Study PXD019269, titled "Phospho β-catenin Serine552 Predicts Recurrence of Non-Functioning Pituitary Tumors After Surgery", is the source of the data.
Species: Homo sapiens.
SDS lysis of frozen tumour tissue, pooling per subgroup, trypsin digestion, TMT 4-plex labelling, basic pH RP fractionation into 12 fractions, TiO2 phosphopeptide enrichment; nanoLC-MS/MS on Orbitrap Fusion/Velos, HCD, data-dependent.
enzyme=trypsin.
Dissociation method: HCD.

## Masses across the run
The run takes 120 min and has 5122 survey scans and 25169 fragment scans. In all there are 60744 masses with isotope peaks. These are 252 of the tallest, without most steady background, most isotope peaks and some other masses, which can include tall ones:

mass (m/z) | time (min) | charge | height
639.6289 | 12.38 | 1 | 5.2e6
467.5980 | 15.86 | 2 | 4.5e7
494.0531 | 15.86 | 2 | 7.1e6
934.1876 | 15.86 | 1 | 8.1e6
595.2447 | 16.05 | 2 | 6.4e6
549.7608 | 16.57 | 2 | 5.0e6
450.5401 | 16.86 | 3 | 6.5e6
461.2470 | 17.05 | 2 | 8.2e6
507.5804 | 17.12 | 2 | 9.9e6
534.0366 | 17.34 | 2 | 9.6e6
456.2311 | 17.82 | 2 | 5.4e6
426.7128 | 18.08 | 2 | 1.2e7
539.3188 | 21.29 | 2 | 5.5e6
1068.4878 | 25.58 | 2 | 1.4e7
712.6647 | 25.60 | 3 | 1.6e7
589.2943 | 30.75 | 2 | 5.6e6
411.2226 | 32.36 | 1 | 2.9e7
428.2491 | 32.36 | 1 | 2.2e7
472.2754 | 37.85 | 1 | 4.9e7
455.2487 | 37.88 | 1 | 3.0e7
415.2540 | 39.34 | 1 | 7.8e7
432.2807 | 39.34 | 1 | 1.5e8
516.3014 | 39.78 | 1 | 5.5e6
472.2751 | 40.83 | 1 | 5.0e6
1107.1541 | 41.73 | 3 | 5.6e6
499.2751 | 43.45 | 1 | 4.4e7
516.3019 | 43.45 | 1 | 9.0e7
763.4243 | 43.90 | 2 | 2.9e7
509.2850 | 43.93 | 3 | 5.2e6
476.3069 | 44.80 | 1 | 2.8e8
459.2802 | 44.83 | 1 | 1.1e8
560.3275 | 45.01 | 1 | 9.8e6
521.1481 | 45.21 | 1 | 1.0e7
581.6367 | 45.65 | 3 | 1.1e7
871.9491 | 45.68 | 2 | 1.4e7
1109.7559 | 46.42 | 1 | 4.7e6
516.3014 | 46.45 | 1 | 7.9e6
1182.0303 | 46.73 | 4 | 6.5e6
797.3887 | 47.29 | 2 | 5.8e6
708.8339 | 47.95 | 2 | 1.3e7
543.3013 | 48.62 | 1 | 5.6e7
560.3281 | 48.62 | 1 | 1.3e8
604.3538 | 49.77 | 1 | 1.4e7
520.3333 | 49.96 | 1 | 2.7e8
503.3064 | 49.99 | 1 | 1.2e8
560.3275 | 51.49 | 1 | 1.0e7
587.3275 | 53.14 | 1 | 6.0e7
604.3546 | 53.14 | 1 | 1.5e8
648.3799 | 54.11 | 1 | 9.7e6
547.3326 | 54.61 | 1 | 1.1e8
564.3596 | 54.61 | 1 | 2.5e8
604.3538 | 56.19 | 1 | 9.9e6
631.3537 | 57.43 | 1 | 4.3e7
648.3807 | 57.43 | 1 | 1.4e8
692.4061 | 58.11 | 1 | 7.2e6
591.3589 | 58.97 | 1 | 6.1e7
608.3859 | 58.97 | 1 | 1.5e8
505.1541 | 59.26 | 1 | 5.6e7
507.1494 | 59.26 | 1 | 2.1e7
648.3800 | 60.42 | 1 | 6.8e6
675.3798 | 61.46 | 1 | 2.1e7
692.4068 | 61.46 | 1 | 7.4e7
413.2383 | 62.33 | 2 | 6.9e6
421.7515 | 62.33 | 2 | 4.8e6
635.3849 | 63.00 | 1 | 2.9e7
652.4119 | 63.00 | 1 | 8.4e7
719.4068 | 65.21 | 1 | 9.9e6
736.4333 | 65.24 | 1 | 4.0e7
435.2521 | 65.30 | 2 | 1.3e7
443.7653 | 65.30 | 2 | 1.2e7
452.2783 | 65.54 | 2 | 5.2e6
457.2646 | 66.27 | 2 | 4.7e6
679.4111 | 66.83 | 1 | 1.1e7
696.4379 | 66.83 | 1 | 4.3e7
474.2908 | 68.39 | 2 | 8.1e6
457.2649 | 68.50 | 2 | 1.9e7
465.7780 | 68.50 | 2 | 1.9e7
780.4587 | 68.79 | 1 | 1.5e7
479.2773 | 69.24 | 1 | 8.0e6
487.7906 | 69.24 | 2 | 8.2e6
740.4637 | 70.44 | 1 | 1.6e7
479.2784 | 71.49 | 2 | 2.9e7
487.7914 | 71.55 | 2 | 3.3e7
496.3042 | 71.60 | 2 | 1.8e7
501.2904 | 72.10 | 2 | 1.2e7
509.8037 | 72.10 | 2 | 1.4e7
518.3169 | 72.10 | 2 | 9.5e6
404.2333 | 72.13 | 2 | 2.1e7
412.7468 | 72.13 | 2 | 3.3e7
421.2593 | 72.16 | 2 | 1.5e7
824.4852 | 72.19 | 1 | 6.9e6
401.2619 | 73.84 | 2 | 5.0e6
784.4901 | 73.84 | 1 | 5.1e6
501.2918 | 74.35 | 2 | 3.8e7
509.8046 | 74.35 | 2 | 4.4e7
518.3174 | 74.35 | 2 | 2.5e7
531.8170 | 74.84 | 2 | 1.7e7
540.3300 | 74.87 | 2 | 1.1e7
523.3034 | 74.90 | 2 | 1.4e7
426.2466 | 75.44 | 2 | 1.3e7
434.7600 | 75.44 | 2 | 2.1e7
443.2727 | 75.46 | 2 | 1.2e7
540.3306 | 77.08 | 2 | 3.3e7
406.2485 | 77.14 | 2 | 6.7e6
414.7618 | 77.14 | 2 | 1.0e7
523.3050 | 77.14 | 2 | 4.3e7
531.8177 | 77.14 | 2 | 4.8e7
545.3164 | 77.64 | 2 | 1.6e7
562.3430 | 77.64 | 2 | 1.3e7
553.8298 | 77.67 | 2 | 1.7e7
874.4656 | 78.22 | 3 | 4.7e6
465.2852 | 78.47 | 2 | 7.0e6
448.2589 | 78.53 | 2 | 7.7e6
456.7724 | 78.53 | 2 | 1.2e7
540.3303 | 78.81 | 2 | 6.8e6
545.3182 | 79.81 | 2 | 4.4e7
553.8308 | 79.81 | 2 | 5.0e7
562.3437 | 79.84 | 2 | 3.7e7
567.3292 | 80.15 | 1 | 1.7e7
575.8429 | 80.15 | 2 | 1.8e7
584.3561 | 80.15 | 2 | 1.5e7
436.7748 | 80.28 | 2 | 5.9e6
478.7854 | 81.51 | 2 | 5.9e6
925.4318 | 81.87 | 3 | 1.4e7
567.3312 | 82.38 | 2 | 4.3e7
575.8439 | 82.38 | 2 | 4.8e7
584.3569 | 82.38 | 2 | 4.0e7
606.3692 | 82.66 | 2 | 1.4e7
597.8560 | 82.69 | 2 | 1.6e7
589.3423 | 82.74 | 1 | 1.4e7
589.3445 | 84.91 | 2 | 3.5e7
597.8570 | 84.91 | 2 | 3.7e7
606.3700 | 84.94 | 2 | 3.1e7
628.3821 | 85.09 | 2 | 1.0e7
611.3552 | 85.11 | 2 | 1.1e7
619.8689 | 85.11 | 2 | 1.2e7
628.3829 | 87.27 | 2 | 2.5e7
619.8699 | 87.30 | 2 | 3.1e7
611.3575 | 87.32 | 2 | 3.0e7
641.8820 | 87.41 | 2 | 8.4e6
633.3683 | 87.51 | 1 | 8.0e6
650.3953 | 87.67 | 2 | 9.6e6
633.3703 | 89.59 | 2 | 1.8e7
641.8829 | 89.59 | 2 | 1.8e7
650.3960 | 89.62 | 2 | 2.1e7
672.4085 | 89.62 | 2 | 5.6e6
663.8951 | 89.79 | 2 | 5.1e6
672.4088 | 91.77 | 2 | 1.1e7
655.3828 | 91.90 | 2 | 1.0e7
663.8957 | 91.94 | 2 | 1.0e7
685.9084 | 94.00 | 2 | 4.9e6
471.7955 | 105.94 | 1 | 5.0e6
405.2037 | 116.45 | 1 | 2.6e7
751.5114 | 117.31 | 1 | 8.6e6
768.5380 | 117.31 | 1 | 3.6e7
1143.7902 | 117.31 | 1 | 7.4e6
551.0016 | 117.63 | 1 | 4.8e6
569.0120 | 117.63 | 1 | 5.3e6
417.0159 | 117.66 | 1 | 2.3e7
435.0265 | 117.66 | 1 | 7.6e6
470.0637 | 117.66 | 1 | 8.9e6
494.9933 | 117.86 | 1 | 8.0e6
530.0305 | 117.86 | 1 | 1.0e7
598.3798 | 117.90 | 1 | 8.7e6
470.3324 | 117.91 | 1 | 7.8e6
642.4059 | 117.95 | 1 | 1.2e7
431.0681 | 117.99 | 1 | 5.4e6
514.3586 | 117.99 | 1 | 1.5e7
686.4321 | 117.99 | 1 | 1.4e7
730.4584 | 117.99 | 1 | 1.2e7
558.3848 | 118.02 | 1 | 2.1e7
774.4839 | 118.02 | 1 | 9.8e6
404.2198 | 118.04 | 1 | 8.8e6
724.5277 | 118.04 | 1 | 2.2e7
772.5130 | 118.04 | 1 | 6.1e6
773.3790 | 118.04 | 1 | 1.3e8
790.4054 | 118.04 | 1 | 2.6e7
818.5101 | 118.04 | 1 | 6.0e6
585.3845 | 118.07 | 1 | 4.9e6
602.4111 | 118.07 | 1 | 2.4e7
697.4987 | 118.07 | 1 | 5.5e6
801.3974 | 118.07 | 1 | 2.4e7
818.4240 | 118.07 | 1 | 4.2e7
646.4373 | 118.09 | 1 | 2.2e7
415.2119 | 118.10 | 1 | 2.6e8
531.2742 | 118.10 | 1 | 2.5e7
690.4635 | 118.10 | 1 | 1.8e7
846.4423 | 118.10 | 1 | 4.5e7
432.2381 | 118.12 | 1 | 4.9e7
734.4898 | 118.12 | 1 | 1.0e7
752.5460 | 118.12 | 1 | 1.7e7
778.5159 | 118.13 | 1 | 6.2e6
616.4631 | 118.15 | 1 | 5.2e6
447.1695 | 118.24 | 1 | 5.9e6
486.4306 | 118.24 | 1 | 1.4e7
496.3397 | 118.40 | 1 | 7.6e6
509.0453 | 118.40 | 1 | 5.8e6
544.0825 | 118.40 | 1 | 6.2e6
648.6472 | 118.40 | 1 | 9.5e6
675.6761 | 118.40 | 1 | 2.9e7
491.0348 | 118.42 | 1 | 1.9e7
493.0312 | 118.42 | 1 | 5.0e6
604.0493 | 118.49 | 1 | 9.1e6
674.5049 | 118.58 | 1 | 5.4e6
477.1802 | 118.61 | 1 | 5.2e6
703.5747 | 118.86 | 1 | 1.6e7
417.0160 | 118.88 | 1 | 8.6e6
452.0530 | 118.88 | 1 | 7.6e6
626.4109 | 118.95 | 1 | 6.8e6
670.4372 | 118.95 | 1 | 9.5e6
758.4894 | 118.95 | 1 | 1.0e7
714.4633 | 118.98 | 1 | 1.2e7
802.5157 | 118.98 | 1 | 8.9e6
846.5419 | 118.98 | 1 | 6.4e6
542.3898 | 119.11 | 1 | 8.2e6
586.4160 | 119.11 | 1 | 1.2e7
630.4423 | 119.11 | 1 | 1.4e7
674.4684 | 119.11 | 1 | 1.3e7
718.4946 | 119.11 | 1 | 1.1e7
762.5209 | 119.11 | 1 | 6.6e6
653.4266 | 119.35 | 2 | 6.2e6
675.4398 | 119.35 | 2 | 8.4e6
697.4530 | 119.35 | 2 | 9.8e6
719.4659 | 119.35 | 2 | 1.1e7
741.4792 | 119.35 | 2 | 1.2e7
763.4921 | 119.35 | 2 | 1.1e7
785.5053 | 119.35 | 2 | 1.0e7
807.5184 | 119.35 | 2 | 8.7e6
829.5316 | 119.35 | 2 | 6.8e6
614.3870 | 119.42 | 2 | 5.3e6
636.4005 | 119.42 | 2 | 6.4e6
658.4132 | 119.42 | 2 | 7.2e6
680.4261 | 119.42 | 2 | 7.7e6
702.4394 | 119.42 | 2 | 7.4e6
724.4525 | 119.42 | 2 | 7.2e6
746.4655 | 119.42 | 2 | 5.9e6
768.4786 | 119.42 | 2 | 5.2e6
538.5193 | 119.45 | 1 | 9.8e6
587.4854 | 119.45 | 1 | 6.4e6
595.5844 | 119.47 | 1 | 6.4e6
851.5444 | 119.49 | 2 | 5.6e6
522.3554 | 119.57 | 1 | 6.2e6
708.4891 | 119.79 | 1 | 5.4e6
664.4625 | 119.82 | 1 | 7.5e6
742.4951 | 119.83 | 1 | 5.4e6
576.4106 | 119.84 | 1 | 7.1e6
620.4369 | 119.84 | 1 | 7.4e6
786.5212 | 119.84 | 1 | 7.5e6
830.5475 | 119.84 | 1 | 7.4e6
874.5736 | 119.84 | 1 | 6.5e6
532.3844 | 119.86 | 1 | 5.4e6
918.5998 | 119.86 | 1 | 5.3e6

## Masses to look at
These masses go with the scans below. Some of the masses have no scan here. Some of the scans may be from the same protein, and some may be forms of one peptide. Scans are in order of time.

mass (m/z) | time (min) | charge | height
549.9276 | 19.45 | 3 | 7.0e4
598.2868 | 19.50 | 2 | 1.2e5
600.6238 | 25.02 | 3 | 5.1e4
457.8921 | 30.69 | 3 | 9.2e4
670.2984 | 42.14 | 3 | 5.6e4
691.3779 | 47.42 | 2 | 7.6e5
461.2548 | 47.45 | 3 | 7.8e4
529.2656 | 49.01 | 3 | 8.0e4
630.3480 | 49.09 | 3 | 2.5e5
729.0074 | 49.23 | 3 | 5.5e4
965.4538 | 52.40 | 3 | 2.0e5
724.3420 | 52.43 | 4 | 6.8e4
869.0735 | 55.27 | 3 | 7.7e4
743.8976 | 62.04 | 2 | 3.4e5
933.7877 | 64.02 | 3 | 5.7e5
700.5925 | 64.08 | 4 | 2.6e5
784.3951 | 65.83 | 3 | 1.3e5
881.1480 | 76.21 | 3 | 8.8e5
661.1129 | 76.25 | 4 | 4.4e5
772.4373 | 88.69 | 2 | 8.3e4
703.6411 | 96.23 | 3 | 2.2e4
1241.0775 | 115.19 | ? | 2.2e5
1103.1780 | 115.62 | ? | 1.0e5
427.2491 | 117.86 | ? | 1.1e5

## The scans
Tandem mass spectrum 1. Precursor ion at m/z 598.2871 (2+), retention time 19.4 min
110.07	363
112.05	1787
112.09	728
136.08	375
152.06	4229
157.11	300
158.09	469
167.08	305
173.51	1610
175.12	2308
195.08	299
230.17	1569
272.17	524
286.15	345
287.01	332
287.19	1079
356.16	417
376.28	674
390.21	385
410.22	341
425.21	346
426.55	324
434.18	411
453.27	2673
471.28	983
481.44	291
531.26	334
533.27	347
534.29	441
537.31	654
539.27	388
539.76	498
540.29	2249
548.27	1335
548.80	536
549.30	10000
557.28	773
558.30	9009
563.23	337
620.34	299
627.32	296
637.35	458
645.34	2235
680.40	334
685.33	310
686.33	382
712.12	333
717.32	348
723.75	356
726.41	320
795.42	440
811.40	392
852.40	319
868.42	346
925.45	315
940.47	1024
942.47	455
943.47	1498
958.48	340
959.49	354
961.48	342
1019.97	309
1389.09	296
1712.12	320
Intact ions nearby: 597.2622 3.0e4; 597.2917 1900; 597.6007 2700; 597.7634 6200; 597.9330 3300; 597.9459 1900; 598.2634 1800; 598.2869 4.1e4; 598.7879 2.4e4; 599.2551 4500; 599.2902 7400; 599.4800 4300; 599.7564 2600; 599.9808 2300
Explained peaks: 175.12 y1 +R; 390.21 y3 +SQ; 548.27 y5 +SA; 645.34 y6 +P; 287.19 b1 +[+229.1629]-G; 157.11 y1-H2O; 158.09 y1-NH3; 286.15 y2-NH3; 627.32 y6-H2O; 811.40 y8-H3PO4; 453.27 b3-H3PO4; 637.35 b5-H3PO4; 717.32 b5-H2O; 795.42 b7-H3PO4; 549.30 p-H3PO4++; 112.09 imm R-NH3; 230.17 cleaved tag
Suggested sequence: [+229.1629]-GPS[+79.9663]PSASQR
Confidence: 98%

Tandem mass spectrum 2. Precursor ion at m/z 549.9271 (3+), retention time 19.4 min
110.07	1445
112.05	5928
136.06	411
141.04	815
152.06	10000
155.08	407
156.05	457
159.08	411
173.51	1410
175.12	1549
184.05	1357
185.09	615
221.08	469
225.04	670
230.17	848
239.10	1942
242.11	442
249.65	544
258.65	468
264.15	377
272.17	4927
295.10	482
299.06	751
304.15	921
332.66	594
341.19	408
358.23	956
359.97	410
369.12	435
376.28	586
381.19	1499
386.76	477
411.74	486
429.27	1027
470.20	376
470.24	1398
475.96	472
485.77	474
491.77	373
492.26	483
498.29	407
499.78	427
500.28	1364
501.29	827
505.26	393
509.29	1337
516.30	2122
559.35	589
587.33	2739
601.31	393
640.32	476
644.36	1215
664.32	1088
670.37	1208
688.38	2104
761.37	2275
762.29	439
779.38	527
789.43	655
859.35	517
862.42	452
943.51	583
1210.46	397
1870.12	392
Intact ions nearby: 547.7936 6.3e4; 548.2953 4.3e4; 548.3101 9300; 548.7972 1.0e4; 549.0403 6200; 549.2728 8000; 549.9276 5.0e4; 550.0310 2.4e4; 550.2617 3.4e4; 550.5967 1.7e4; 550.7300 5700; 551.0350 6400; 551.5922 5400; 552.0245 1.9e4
Explained peaks: 175.12 y1 +R; 272.17 y2 +P; 762.29 y6; 859.35 y7 +P; 358.23 b1 +[+229.1629]-Q; 429.27 b2 +A; 516.30 b3 +S; 587.33 b4 +A; 688.38 b5 +T; 789.43 b6 +T; 943.51 b8 +PG; 341.19 y3-H3PO4; 470.24 y4-H3PO4; 304.15 y5-H3PO4++; 664.32 y6-H3PO4; 332.66 y6-H3PO4++; 761.37 y7-H3PO4; 381.19 y7-H3PO4++; 862.42 y8-H3PO4; 498.29 b3-H2O; 670.37 b5-H2O; 155.08 internal-PG; 159.08 internal-AS; 110.07 imm H; 230.17 cleaved tag
Suggested sequence: [+229.1629]-QASATTPGHES[+79.9663]PR
Confidence: 99%

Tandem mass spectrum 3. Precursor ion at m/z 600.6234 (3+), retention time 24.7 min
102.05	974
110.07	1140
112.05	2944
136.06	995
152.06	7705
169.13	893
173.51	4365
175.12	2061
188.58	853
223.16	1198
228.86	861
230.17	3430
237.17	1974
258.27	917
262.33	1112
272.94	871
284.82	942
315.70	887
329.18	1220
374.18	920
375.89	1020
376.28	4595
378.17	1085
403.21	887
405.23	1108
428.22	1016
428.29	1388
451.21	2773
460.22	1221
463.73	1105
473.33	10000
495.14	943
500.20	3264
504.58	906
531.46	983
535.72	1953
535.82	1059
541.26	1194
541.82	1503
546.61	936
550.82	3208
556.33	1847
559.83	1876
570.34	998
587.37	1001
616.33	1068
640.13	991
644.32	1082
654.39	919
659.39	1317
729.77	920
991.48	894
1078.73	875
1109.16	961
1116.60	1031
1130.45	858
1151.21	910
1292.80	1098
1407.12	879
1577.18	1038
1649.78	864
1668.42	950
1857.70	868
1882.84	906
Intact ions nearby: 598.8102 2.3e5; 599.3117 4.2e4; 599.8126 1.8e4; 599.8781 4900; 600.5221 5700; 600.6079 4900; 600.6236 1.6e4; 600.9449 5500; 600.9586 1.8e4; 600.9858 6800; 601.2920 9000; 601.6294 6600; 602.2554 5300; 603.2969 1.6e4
Explained peaks: 376.28 y1 +K[+229.1629]; 473.33 y2 +P; 237.17 y2++; 659.39 y4 +GE; 378.17 b4++; 500.20 b6++ +ED; 535.72 b7++ +A; 329.18 b4-H3PO4++; 451.21 b6-H3PO4++; 102.05 imm E; 230.17 cleaved tag
Suggested sequence: [+229.1629]-RSS[+79.9663]DEDAAGEPK[+229.1629]
Confidence: 55%
Other possibilities: [+229.1629]-RS[+79.9663]SDEDAAGEPK[+229.1629] - 40%

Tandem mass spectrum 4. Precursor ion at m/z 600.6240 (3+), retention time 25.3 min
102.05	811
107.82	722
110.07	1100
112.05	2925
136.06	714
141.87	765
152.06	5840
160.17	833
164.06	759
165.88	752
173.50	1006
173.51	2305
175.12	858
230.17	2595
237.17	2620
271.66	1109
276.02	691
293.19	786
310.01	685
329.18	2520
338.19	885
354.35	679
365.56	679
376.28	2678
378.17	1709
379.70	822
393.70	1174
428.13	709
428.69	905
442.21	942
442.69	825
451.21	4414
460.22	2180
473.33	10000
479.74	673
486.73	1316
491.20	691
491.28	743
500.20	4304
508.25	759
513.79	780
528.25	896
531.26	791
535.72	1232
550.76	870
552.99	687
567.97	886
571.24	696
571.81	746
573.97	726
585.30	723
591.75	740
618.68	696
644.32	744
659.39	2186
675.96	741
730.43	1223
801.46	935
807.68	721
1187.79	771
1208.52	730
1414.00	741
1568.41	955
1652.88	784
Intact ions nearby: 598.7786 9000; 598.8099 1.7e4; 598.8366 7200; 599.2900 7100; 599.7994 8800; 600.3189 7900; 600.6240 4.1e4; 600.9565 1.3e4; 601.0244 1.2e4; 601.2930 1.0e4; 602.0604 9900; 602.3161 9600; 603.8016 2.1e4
Explained peaks: 376.28 y1 +K[+229.1629]; 473.33 y2 +P; 237.17 y2++; 659.39 y4 +GE; 730.43 y5 +A; 801.46 y6 +A; 378.17 b4++; 442.69 b5++ +E; 500.20 b6++ +D; 535.72 b7++ +A; 571.24 b8++ +A; 271.66 b3-H3PO4++; 329.18 b4-H3PO4++; 393.70 b5-H3PO4++; 451.21 b6-H3PO4++; 491.20 b6-H2O++; 486.73 b7-H3PO4++; 550.76 b9-H3PO4++; 567.97 p-H3PO4+++; 102.05 imm E; 230.17 cleaved tag
Suggested sequence: [+229.1629]-RSS[+79.9663]DEDAAGEPK[+229.1629]
Confidence: 60%
Other possibilities: [+229.1629]-RS[+79.9663]SDEDAAGEPK[+229.1629] - 35%

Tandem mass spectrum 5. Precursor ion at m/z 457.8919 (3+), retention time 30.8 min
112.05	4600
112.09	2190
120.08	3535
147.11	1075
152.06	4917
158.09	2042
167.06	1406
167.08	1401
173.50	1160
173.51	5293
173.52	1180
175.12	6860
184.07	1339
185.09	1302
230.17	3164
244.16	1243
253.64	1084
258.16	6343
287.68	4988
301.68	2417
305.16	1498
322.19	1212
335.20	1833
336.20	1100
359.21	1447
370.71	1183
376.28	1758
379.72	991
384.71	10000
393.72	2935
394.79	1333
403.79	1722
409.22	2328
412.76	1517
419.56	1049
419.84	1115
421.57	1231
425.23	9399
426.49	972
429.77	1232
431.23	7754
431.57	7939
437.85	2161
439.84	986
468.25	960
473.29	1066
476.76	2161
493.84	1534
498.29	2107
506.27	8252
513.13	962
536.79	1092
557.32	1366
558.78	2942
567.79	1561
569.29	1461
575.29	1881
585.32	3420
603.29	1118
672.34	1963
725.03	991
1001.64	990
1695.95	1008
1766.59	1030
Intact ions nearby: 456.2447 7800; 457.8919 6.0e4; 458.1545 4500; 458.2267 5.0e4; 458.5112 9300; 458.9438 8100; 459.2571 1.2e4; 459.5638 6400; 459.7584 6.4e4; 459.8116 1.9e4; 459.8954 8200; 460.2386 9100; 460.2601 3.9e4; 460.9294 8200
Explained peaks: 175.12 y1 +R; 322.19 y2 +F; 409.22 y3 +S; 506.27 y4 +P; 253.64 y4++; 359.21 b1 +[+229.1629]-E; 258.16 b2++ +R; 301.68 b3++ +S; 158.09 y1-NH3; 305.16 y2-NH3; 575.29 y5-H3PO4; 672.34 y6-H3PO4; 498.29 b2-NH3; 585.32 b3-NH3; 384.71 b5-H3PO4++; 476.76 b7-H3PO4++; 425.23 p-H3PO4+++; 167.08 internal-SP-H2O; 185.09 internal-SP; 112.09 imm R-NH3; 120.08 imm F; 230.17 cleaved tag
Suggested sequence: [+229.1629]-ERSPS[+79.9663]PSFR
Confidence: 99%

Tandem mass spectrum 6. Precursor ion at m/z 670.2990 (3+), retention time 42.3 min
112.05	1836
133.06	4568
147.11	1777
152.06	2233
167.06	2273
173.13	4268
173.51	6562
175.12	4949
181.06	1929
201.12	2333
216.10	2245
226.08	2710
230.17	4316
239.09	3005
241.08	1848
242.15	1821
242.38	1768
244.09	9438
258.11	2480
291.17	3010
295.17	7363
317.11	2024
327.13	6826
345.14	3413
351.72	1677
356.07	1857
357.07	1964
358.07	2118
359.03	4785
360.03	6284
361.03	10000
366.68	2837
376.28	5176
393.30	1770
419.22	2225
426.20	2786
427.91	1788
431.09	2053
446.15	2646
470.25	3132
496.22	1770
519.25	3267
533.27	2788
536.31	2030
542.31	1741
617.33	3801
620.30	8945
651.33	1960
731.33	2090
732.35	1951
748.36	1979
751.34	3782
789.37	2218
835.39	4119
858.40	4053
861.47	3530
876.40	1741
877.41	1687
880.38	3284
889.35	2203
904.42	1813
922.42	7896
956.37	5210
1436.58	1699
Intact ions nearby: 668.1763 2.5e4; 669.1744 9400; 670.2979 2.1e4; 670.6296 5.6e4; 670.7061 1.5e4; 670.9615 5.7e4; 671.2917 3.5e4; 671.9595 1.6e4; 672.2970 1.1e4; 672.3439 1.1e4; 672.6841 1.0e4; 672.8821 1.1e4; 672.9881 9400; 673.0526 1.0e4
Explained peaks: 175.12 y1 +R; 519.25 y4 +SQE; 620.30 y5 +T; 748.36 y6 +Q; 835.39 y7 +S; 922.42 y8 +S; 731.33 y6-NH3; 904.42 y8-H2O; 470.25 b3-H3PO4; 617.33 b4-H3PO4; 732.35 b5-H3PO4; 789.37 b6-H3PO4; 876.40 b7-H3PO4; 956.37 b7-H2O; 327.13 internal-SQE-H2O; 345.14 internal-SQE; 230.17 cleaved tag
Suggested sequence: [+229.1629]-GNS[+79.9663]FDGSLSSQTSQER
Confidence: 99%

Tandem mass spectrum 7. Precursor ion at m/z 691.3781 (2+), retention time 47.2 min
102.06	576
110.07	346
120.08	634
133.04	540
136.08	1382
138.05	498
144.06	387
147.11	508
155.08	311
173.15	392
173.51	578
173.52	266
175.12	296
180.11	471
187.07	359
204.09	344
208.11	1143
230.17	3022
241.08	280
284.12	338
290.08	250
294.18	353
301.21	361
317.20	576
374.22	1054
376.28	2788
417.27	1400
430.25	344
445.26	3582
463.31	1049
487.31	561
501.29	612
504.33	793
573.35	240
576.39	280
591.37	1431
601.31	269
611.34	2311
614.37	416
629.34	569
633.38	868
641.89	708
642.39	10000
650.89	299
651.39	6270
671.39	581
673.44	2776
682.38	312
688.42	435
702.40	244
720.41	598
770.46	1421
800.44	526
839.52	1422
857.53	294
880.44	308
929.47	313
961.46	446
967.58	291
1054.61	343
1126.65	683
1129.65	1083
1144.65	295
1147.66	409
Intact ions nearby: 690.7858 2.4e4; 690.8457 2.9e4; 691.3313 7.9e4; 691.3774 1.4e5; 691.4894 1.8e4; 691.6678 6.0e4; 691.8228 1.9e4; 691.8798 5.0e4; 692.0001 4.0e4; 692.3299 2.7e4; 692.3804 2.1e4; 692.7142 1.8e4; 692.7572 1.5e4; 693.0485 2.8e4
Explained peaks: 376.28 y1 +K[+229.1629]; 463.31 y2 +S; 576.39 y3 +L; 673.44 y4 +P; 317.20 b1 +[+229.1629]-S; 374.22 b2 +G; 445.26 b3 +A; 839.52 y6-H3PO4; 967.58 y8-H3PO4; 611.34 b5-H3PO4; 417.27 a3; 642.39 p-H3PO4++; 682.38 p-H2O++; 230.17 cleaved tag
Suggested sequence: [+229.1629]-SGAPS[+79.9663]PLSK[+229.1629]
Confidence: 99%

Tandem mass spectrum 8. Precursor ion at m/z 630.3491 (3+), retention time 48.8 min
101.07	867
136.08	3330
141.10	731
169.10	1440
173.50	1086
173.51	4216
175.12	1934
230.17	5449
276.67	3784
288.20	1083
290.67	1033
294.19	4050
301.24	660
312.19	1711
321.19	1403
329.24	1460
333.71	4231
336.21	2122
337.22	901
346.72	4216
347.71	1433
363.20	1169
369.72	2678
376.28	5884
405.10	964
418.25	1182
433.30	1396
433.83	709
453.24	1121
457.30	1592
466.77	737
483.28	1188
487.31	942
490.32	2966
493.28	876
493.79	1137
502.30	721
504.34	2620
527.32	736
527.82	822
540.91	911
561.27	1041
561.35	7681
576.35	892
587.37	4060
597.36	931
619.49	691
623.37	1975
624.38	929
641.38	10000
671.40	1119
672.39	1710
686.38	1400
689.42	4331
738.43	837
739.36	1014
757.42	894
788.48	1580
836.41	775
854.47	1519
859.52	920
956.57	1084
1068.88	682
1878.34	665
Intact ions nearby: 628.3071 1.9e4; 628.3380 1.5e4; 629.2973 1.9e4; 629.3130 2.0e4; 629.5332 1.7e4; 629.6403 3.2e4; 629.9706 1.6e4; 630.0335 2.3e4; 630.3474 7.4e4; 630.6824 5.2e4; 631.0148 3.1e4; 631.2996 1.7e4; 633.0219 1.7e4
Explained peaks: 376.28 y1 +K[+229.1629]; 504.34 y2 +Q; 561.35 y3 +G; 689.42 y4 +Q; 788.48 y5 +V; 859.52 y6 +A; 956.57 y7 +P; 527.32 y8++ +P; 329.24 b1 +[+229.1629]-V; 457.30 b2 +Q; 739.36 b4 +T[+79.9663]T; 836.41 b5 +P; 487.31 y2-NH3; 671.40 y4-H2O; 672.39 y4-NH3; 641.38 b4-H3PO4; 738.43 b5-H3PO4; 301.24 a1; 363.20 internal-PPPA; 493.28 internal-PPAVQ; 101.07 imm Q; 230.17 cleaved tag; 527.82 y8++ iso1
Suggested sequence: [+229.1629]-VQT[+79.9663]TPPPAVQGQK[+229.1629]
Confidence: 60%
Other possibilities: [+229.1629]-VQTT[+79.9663]PPPAVQGQK[+229.1629] - 40%

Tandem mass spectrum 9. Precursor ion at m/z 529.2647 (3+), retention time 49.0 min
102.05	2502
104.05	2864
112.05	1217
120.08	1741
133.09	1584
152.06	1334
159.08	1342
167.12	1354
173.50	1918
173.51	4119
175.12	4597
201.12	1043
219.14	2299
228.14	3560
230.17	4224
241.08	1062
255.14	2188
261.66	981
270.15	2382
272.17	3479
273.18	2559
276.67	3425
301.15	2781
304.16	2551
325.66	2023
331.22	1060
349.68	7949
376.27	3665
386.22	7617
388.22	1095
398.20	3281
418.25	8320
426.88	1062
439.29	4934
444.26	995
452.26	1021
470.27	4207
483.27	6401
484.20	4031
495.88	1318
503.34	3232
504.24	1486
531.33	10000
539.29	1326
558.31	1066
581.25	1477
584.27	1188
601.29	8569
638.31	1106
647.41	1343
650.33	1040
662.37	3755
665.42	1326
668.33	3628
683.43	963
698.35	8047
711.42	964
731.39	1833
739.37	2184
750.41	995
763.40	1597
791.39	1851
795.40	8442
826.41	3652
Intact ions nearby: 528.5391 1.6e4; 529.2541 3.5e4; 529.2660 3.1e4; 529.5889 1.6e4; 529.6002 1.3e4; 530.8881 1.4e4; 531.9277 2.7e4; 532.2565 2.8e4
Explained peaks: 175.12 y1 +R; 304.16 y2 +E; 504.24 y4 +AE; 601.29 y5 +P; 301.15 y5++; 698.35 y6 +P; 349.68 y6++; 795.40 y7 +P; 398.20 y7++; 484.20 b2 +[+229.1629]-SS[+79.9663]; 581.25 b3 +P; 791.39 b5 +PL; 584.27 y5-NH3; 386.22 b2-H3PO4; 483.27 b3-H3PO4; 763.40 a5; 102.05 imm E; 230.17 cleaved tag
Suggested sequence: [+229.1629]-SS[+79.9663]PPLPPPAEER
Confidence: 80%
Other possibilities: [+229.1629]-S[+79.9663]SPPLPPPAEER - 15%

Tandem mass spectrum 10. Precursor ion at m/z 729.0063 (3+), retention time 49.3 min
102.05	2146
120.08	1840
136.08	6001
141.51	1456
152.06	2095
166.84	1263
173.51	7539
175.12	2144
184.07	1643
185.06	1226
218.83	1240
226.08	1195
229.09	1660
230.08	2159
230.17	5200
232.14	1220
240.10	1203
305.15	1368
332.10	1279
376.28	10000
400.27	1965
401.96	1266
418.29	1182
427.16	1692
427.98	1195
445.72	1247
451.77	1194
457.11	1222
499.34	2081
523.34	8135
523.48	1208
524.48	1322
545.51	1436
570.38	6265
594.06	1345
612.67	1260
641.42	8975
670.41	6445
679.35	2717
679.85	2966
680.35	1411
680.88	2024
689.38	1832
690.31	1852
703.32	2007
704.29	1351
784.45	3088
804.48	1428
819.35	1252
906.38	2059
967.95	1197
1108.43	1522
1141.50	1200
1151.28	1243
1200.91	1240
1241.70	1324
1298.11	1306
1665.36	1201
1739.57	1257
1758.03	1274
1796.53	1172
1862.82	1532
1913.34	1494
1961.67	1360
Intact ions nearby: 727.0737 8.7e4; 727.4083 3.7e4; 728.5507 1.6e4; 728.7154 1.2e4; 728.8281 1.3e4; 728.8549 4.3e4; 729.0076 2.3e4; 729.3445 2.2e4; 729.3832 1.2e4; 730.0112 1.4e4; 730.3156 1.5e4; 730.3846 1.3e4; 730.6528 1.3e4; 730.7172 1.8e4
Explained peaks: 175.12 y1 +R; 690.31 y5; 819.35 y6 +E; 906.38 y7 +S; 1108.43 y9 +SD; 400.27 b2 +[+229.1629]-GL; 499.34 b3 +V; 570.38 b4 +A; 641.42 b5 +A; 804.48 b6 +Y; 102.05 imm E; 136.08 imm Y; 230.17 cleaved tag
Suggested sequence: [+229.1629]-GLVAAYSGESDSEEEQER
Confidence: 99%

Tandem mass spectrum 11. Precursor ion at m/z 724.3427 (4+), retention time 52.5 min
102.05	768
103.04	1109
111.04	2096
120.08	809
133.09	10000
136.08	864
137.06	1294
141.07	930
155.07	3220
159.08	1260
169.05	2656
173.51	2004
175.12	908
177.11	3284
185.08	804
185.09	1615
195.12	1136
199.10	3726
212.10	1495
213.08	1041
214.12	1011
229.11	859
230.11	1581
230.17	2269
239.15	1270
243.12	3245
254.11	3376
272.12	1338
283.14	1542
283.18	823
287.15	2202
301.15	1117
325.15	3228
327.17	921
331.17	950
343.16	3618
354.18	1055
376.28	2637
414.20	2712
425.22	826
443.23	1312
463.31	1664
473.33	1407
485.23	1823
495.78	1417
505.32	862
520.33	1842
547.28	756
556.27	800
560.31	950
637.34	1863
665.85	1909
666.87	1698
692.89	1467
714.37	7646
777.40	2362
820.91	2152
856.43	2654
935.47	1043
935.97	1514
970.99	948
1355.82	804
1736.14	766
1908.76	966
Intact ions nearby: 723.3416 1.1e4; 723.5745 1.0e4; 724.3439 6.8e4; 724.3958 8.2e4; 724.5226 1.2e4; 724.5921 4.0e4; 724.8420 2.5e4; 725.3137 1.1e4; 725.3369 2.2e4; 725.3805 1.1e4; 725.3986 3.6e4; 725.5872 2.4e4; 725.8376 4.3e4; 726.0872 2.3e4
Explained peaks: 175.12 y1 +R; 495.78 y8++; 637.34 y11++ +PGE; 665.85 y12++ +G; 714.37 y13++ +P; 185.09 b2 +[+42.0106]-AA; 272.12 b3 +S; 343.16 b4 +A; 414.20 b5 +A; 485.23 b6 +A; 556.27 b7 +A; 777.40 y15-H3PO4++; 820.91 y16-H3PO4++; 935.47 y19-H3PO4++; 970.99 y20-H3PO4++; 254.11 b3-H2O; 325.15 b4-H2O; 212.10 internal-GPG; 214.12 internal-AAA; 230.11 internal-ASA; 301.15 internal-ASAA; 102.05 imm E; 230.17 cleaved tag; 935.97 y19-H3PO4++ iso1
Suggested sequence: [+42.0106]-AASAAAASAAAASAASGS[+79.9663]PGPGEGSAGGEK[+229.1629]R
Confidence: 95%

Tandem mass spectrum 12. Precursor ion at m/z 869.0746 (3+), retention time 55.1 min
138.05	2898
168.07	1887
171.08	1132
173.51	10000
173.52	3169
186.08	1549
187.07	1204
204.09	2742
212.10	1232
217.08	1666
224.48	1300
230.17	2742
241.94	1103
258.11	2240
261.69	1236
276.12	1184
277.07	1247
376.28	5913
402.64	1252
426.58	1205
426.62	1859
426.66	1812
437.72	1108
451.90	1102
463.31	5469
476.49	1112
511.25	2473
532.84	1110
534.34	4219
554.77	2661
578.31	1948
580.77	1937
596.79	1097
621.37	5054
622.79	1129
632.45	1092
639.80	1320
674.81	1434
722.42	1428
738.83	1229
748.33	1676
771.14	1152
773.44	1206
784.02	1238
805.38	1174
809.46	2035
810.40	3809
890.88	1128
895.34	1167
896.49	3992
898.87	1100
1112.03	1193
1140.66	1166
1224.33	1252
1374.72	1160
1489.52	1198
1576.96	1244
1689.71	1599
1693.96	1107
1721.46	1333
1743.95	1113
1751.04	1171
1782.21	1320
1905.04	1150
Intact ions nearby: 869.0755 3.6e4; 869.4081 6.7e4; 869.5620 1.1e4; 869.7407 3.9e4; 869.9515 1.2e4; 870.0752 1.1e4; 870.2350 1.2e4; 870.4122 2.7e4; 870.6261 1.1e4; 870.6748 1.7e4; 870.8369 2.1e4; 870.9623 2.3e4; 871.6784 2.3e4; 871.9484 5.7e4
Explained peaks: 376.28 y1 +K[+229.1629]; 463.31 y2 +S; 534.34 y3 +A; 621.37 y4 +S; 722.42 y5 +T; 809.46 y6 +S; 896.49 y7 +S; 578.31 b3 +[+229.1629]-SFN; 810.40 b5-H3PO4; 258.11 internal-SST-H2O; 276.12 internal-SST; 230.17 cleaved tag
Suggested sequence: [+229.1629]-SFNYS[+79.9663]PNSSTSEVSSTSASK[+229.1629]
Confidence: 90%

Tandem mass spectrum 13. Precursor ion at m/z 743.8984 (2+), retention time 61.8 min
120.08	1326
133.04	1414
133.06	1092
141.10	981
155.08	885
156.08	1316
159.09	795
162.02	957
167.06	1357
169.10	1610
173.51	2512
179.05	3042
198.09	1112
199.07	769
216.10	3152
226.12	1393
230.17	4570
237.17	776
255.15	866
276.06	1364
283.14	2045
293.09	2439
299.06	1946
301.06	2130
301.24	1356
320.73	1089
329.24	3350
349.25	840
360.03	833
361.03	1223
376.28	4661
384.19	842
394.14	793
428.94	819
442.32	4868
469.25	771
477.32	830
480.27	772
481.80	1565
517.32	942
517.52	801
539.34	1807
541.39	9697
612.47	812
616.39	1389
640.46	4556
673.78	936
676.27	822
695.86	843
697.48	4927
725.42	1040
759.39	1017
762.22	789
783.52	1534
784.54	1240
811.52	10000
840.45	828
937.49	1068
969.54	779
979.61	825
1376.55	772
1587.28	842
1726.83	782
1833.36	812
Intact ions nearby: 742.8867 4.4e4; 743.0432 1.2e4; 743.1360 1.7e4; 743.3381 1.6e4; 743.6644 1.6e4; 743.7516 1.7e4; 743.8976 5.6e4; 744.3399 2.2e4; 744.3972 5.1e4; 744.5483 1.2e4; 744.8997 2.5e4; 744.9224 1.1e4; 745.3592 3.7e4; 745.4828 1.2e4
Explained peaks: 179.05 y1 +C[+57.0215]; 293.09 y2 +N; 394.14 y3 +T; 676.27 y6 +PAN; 329.24 b1 +[+229.1629]-V; 442.32 b2 +I; 541.39 b3 +V; 640.46 b4 +V; 697.48 b5 +G; 811.52 b6 +N; 979.61 b8 +PA; 276.06 y2-NH3; 301.24 a1; 612.47 a4; 783.52 a6; 141.10 internal-PA-CO; 169.10 internal-PA; 198.09 internal-NT-H2O; 216.10 internal-NT; 283.14 internal-NPA; 384.19 internal-PANT; 133.04 imm C(cam); 230.17 cleaved tag
Suggested sequence: [+229.1629]-VIVVGNPANTNC[+57.0215]
Confidence: 99%

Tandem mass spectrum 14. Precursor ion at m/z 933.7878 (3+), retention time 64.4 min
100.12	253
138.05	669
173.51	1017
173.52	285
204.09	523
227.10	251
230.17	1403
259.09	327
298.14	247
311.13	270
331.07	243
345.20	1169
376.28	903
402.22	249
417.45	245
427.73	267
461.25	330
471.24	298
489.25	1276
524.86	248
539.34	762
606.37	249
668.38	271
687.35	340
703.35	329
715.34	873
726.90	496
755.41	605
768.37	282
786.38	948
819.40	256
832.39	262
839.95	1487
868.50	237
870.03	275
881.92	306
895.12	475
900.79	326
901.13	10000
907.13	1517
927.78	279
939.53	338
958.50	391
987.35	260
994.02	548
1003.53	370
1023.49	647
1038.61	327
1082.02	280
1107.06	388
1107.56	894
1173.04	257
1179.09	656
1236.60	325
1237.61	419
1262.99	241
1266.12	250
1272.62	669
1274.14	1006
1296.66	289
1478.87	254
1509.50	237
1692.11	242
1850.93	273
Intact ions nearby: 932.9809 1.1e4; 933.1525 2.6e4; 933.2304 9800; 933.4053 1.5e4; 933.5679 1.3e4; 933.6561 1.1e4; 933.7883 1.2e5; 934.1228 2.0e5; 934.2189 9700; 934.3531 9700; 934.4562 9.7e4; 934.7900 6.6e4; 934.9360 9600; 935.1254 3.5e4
Explained peaks: 376.28 y1 +K[+229.1629]; 539.34 y2 +Y; 668.38 y3 +E; 755.41 y4 +S; 868.50 y5 +L; 939.53 y6 +A; 1038.61 y7 +V; 1296.66 y9 +EE; 726.90 y10++ +R; 839.95 y12++ +PE; 345.20 b1 +[+229.1629]-D; 402.22 b2 +G; 489.25 b3 +S; 715.34 b5 +PE; 786.38 b6 +A; 958.50 y15-H3PO4++; 994.02 y16-H3PO4++; 1107.06 y18-H3PO4++; 1179.09 y20-H3PO4++; 471.24 b3-H2O; 768.37 b6-H2O; 1023.49 b9-H3PO4; 703.35 b12-H3PO4++; 832.39 b14-H3PO4++; 881.92 b15-H3PO4++; 1082.02 b19-H3PO4++; 461.25 a3; 687.35 a5; 901.13 p-H3PO4+++; 927.78 p-H2O+++; 227.10 internal-PE; 259.09 internal-EE; 298.14 internal-PEA; 230.17 cleaved tag; 1107.56 y18-H3PO4++ iso1
Suggested sequence: [+229.1629]-DGSPEAPAS[+79.9663]PEREEVALSEYK[+229.1629]
Confidence: 99%

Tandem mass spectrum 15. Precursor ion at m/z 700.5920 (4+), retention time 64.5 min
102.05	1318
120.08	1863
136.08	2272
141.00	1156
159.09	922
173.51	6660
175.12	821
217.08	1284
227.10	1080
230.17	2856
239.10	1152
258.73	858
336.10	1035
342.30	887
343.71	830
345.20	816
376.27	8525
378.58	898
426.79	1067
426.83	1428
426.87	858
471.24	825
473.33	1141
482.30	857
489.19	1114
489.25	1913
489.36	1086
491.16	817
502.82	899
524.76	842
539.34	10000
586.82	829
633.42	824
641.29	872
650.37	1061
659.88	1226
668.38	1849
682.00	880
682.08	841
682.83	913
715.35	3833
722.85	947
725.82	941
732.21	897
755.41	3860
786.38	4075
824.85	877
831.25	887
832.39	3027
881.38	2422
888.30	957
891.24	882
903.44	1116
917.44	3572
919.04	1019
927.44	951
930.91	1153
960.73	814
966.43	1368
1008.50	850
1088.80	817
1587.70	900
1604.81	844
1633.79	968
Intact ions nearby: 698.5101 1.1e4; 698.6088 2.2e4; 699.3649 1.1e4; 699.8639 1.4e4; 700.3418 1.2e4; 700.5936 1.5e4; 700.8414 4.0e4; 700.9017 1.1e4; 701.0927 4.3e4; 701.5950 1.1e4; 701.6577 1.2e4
The same neutral mass as scan 14, in a different charge state and at about the same time. Shared peaks include that scan's b1, b3, b5, b6, y1, y2, y3 and y4.
Explained peaks: 376.27 y1 +K[+229.1629]; 539.34 y2 +Y; 668.38 y3 +E; 755.41 y4 +S; 345.20 b1 +[+229.1629]-D; 489.25 b3 +GS; 715.35 b5 +PE; 786.38 b6 +A; 881.38 b14++; 930.91 b15++ +V; 966.43 b16++ +A; 650.37 y3-H2O; 471.24 b3-H2O; 832.39 b14-H3PO4++; 917.44 b16-H3PO4++; 217.08 internal-SE; 227.10 internal-PE; 336.10 internal-PAS[+79.9663]; 641.29 internal-PEREE; 102.05 imm E; 136.08 imm Y; 230.17 cleaved tag
Suggested sequence: [+229.1629]-DGSPEAPAS[+79.9663]PEREEVALSEYK[+229.1629]
Confidence: 99%

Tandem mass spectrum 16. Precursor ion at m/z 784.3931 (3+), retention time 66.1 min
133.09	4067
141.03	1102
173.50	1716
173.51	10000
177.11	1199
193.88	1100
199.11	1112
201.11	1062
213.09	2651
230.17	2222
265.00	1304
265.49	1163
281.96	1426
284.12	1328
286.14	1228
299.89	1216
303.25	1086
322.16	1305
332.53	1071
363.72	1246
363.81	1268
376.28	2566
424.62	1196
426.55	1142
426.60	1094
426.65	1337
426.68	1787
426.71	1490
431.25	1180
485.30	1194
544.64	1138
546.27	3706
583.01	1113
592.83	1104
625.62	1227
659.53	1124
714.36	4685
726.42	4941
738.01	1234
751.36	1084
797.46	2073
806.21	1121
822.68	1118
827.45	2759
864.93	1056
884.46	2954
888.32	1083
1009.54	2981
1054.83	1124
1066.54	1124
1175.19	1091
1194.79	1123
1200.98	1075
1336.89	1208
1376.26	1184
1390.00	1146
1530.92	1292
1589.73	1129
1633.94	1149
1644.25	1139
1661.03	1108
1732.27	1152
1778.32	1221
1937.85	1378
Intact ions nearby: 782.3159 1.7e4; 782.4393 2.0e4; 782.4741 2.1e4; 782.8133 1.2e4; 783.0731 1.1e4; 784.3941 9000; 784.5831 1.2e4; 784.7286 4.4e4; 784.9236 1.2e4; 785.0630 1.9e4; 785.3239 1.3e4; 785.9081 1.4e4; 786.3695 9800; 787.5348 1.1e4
Explained peaks: 726.42 y7; 363.72 y7++; 797.46 y8 +A; 1009.54 y10 +PD; 431.25 b2 +[+229.1629]-NS; 546.27 b3 +D; 714.36 b5 +PA; 827.45 b6 +L; 884.46 b7 +G; 284.12 internal-DPA; 286.14 internal-GLD; 230.17 cleaved tag
Suggested sequence: [+229.1629]-NSDPALGLDDDPDAPAAQLAR
Confidence: 90%

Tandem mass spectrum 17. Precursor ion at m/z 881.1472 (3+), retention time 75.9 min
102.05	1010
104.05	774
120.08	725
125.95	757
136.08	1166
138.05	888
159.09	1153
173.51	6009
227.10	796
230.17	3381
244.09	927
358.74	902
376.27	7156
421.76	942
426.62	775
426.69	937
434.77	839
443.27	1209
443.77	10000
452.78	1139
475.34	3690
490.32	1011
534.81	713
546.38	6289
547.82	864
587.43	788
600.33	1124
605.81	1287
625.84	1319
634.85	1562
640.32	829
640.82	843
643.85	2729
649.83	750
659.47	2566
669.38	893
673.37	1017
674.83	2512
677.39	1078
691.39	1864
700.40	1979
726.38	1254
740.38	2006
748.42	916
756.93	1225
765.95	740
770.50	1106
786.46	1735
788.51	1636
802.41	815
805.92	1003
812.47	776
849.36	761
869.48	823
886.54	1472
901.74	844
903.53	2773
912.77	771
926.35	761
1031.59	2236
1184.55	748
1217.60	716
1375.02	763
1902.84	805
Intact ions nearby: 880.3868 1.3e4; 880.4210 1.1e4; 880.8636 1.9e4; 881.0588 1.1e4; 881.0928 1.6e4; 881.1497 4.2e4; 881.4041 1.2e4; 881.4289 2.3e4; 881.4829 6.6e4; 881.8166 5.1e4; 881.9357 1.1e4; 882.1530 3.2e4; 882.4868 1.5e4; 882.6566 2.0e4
Explained peaks: 376.27 y1 +K[+229.1629]; 475.34 y2 +V; 546.38 y3 +A; 659.47 y4 +I; 788.51 y5 +E; 903.53 y6 +D; 1031.59 y7 +Q; 587.43 b1 +[+229.1629]-K[+229.1629]; 358.74 b2++ +E; 605.81 b6++; 805.92 b10++; 770.50 y5-H2O; 886.54 b4-H3PO4; 443.77 b4-H3PO4++; 600.33 b7-H3PO4++; 640.32 b7-H2O++; 640.82 b7-NH3++; 643.85 b8-H3PO4++; 700.40 b9-H3PO4++; 740.38 b9-H2O++; 756.93 b10-H3PO4++; 227.10 internal-PE; 244.09 internal-QD; 102.05 imm E; 230.17 cleaved tag
Suggested sequence: [+229.1629]-K[+229.1629]ETS[+79.9663]PESSLIQDEIAVK[+229.1629]
Confidence: 95%
Other possibilities: [+229.1629]-K[+229.1629]ET[+79.9663]SPESSLIQDEIAVK[+229.1629] - 5%

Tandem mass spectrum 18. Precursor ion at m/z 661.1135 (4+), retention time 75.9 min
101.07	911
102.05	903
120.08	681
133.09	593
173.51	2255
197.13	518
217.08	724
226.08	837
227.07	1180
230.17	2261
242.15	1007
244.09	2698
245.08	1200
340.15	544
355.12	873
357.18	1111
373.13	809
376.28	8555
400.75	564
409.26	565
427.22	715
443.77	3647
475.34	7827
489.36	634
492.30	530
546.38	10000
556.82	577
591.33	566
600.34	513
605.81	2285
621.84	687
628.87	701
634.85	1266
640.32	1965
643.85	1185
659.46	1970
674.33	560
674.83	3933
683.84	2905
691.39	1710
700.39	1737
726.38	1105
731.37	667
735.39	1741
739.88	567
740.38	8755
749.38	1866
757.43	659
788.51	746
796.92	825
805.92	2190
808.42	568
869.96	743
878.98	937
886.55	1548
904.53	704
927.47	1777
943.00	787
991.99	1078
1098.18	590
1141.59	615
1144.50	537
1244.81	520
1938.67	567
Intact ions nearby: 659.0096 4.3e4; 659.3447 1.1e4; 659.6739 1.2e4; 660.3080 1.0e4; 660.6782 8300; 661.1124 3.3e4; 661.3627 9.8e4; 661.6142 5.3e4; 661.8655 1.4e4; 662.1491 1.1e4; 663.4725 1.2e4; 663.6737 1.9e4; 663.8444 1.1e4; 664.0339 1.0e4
The same neutral mass as scan 17, in a different charge state and at about the same time. The peaks in common include scan 17's b6++, b10++, y1, y2, y3, y4 and y5.
Explained peaks: 376.28 y1 +K[+229.1629]; 475.34 y2 +V; 546.38 y3 +A; 659.46 y4 +I; 788.51 y5 +E; 409.26 b3++ +[+229.1629]-K[+229.1629]ET; 605.81 b6++ +S[+79.9663]PE; 749.38 b9++ +SSL; 805.92 b10++ +I; 869.96 b11++ +Q; 927.47 b12++ +D; 991.99 b13++ +E; 400.75 b3-NH3++; 886.55 b4-H3PO4; 443.77 b4-H3PO4++; 492.30 b5-H3PO4++; 556.82 b6-H3PO4++; 600.34 b7-H3PO4++; 640.32 b7-H2O++; 643.85 b8-H3PO4++; 683.84 b8-H2O++; 700.39 b9-H3PO4++; 740.38 b9-H2O++; 796.92 b10-H2O++; 943.00 b13-H3PO4++; 217.08 internal-ES; 227.07 internal-DE-H2O; 242.15 internal-IQ; 244.09 internal-QD; 245.08 internal-DE; 355.12 internal-QDE-H2O; 357.18 internal-IQD; 373.13 internal-QDE; 101.07 imm Q; 102.05 imm E; 230.17 cleaved tag
Suggested sequence: [+229.1629]-K[+229.1629]ETS[+79.9663]PESSLIQDEIAVK[+229.1629]
Confidence: 95%

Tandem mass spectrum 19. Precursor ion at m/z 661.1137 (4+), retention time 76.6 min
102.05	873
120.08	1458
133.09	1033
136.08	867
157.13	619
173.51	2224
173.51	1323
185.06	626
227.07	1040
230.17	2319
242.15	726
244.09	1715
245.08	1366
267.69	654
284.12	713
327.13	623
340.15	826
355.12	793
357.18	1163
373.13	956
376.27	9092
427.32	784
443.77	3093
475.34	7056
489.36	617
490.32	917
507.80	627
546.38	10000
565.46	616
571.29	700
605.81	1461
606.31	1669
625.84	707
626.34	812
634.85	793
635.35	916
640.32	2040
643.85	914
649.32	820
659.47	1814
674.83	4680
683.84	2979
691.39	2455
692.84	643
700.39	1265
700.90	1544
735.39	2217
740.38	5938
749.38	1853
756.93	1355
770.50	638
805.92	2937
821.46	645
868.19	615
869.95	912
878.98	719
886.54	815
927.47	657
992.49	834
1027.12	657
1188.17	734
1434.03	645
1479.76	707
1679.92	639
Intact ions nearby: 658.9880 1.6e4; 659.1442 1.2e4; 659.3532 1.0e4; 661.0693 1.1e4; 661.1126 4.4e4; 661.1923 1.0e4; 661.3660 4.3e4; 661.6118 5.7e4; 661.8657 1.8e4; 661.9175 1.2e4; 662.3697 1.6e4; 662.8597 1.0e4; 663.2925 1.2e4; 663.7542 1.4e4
The same precursor as scan 18. Shared peaks include that scan's b9++, b10++, b11++, b12++, y1, y2, y3 and y4.
Explained peaks: 376.27 y1 +K[+229.1629]; 475.34 y2 +V; 546.38 y3 +A; 659.47 y4 +I; 605.81 b6++; 649.32 b7++ +S; 692.84 b8++ +S; 749.38 b9++ +L; 805.92 b10++ +I; 869.95 b11++ +Q; 927.47 b12++ +D; 770.50 y5-H2O; 886.54 b4-H3PO4; 443.77 b4-H3PO4++; 640.32 b7-H2O++; 643.85 b8-H3PO4++; 683.84 b8-H2O++; 1479.76 b9-H2O; 700.39 b9-H3PO4++; 740.38 b9-H2O++; 756.93 b10-H3PO4++; 227.07 internal-DE-H2O; 242.15 internal-IQ; 244.09 internal-QD; 245.08 internal-DE; 355.12 internal-QDE-H2O; 357.18 internal-IQD; 373.13 internal-QDE; 102.05 imm E; 230.17 cleaved tag; 606.31 b6++ iso1; 700.90 b9-H3PO4++ iso1
Suggested sequence: [+229.1629]-K[+229.1629]ETS[+79.9663]PESSLIQDEIAVK[+229.1629]
Confidence: 90%
Other possibilities: [+229.1629]-K[+229.1629]ET[+79.9663]SPESSLIQDEIAVK[+229.1629] - 10%

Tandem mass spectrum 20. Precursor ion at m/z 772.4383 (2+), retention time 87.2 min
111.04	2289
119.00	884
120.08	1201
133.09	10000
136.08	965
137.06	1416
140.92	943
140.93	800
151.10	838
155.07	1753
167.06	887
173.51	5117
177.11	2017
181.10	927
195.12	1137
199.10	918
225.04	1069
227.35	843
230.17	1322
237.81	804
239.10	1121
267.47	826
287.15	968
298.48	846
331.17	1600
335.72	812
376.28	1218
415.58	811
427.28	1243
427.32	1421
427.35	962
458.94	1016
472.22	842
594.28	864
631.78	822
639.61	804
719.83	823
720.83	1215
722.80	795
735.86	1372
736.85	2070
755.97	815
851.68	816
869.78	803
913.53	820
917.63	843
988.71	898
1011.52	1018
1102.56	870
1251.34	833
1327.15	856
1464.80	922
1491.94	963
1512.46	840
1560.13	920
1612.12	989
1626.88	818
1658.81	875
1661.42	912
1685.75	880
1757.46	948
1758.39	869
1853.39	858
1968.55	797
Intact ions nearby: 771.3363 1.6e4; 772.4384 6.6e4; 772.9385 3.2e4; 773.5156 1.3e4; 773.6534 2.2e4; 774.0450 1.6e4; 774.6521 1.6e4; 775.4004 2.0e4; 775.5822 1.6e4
Explained peaks: nothing assigned
Suggested sequence: not identified

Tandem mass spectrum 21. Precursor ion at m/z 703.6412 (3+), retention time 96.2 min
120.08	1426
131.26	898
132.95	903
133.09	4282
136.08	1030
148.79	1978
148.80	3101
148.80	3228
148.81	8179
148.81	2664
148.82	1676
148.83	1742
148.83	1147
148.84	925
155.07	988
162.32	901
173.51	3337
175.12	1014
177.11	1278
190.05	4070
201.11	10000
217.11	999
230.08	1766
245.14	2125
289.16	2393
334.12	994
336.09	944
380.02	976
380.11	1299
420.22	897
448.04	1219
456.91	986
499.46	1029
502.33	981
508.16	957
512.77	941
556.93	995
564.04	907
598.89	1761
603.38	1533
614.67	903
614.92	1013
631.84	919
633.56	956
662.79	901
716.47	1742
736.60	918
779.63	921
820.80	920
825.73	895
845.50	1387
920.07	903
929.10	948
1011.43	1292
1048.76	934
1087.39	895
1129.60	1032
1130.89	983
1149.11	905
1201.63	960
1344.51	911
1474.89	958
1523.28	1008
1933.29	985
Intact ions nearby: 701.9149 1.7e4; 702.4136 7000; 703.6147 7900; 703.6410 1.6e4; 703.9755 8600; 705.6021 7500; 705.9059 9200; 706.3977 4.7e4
Explained peaks: 175.12 y1 +R; 502.33 y4 +TLL; 603.38 y5 +T; 716.47 y6 +L; 845.50 y7 +E; 190.05 b1 +[+42.0106]-M[+15.9949]; 136.08 imm Y
Suggested sequence: [+42.0106]-M[+15.9949]DNY[+79.9663]ADLSDTELTTLLR
Confidence: 45%
Other possibilities: [+42.0106]-M[+15.9949]DNYADLS[+79.9663]DTELTTLLR - 30%; [+42.0106]-M[+15.9949]DNYADLSDT[+79.9663]ELTTLLR - 10%

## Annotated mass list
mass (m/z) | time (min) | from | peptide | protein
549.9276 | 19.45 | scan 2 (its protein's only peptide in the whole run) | [+229.1629]-QASATTPGHES[+79.9663]PR | BSN (rests on one peptide)
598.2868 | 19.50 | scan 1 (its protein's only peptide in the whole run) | [+229.1629]-GPS[+79.9663]PSASQR | SLX4 (rests on one peptide)
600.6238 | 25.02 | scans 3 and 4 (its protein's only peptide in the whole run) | [+229.1629]-RSS[+79.9663]DEDAAGEPK[+229.1629] (site uncertain) | POLR3C (rests on one peptide)
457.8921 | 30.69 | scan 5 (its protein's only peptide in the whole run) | [+229.1629]-ERSPS[+79.9663]PSFR | PCYT1A (rests on one peptide)
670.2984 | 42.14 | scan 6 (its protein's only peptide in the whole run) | [+229.1629]-GNS[+79.9663]FDGSLSSQTSQER | UNC80 (rests on one peptide)
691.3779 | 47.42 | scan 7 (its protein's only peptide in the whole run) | [+229.1629]-SGAPS[+79.9663]PLSK[+229.1629] | SNAP91 (rests on one peptide)
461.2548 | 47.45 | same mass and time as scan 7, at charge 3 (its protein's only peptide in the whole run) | [+229.1629]-SGAPS[+79.9663]PLSK[+229.1629] | SNAP91 (rests on one peptide)
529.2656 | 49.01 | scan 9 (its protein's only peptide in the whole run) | [+229.1629]-SS[+79.9663]PPLPPPAEER (site uncertain) | CIC (rests on one peptide)
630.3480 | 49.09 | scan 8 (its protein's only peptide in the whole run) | [+229.1629]-VQT[+79.9663]TPPPAVQGQK[+229.1629] (site uncertain) | AAK1 (rests on one peptide)
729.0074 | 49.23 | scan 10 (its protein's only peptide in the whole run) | [+229.1629]-GLVAAYSGESDSEEEQER | RBM10 (rests on one peptide)
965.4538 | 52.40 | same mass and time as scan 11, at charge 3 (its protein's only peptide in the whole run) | [+42.0106]-AASAAAASAAAASAASGS[+79.9663]PGPGEGSAGGEK[+229.1629]R | TRIM28 (rests on one peptide)
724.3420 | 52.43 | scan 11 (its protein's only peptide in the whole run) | [+42.0106]-AASAAAASAAAASAASGS[+79.9663]PGPGEGSAGGEK[+229.1629]R | TRIM28 (rests on one peptide)
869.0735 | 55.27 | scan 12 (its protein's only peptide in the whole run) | [+229.1629]-SFNYS[+79.9663]PNSSTSEVSSTSASK[+229.1629] | RPRD2 (rests on one peptide)
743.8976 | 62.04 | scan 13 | [+229.1629]-VIVVGNPANTNC[+57.0215] | MDH1
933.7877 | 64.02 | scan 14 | [+229.1629]-DGSPEAPAS[+79.9663]PEREEVALSEYK[+229.1629] | MAP2
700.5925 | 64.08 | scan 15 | [+229.1629]-DGSPEAPAS[+79.9663]PEREEVALSEYK[+229.1629] | MAP2
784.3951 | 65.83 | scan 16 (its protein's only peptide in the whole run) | [+229.1629]-NSDPALGLDDDPDAPAAQLAR | PCSK1N (rests on one peptide)
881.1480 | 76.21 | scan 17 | [+229.1629]-K[+229.1629]ETS[+79.9663]PESSLIQDEIAVK[+229.1629] (site uncertain) | MAP2
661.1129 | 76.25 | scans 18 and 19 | [+229.1629]-K[+229.1629]ETS[+79.9663]PESSLIQDEIAVK[+229.1629] | MAP2
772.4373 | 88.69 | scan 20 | not assigned | -
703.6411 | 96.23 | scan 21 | [+42.0106]-M[+15.9949]DNY[+79.9663]ADLSDTELTTLLR (site uncertain) | EMD
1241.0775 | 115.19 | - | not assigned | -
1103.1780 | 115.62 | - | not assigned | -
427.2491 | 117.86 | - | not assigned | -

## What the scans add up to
- Scans 14, 15, 17, 18 and 19: 2 peptides of Microtubule-associated protein 2 (MAP2, P11137). These scans cover residues 1152-1168 and 1345-1365 of its 1827 residues.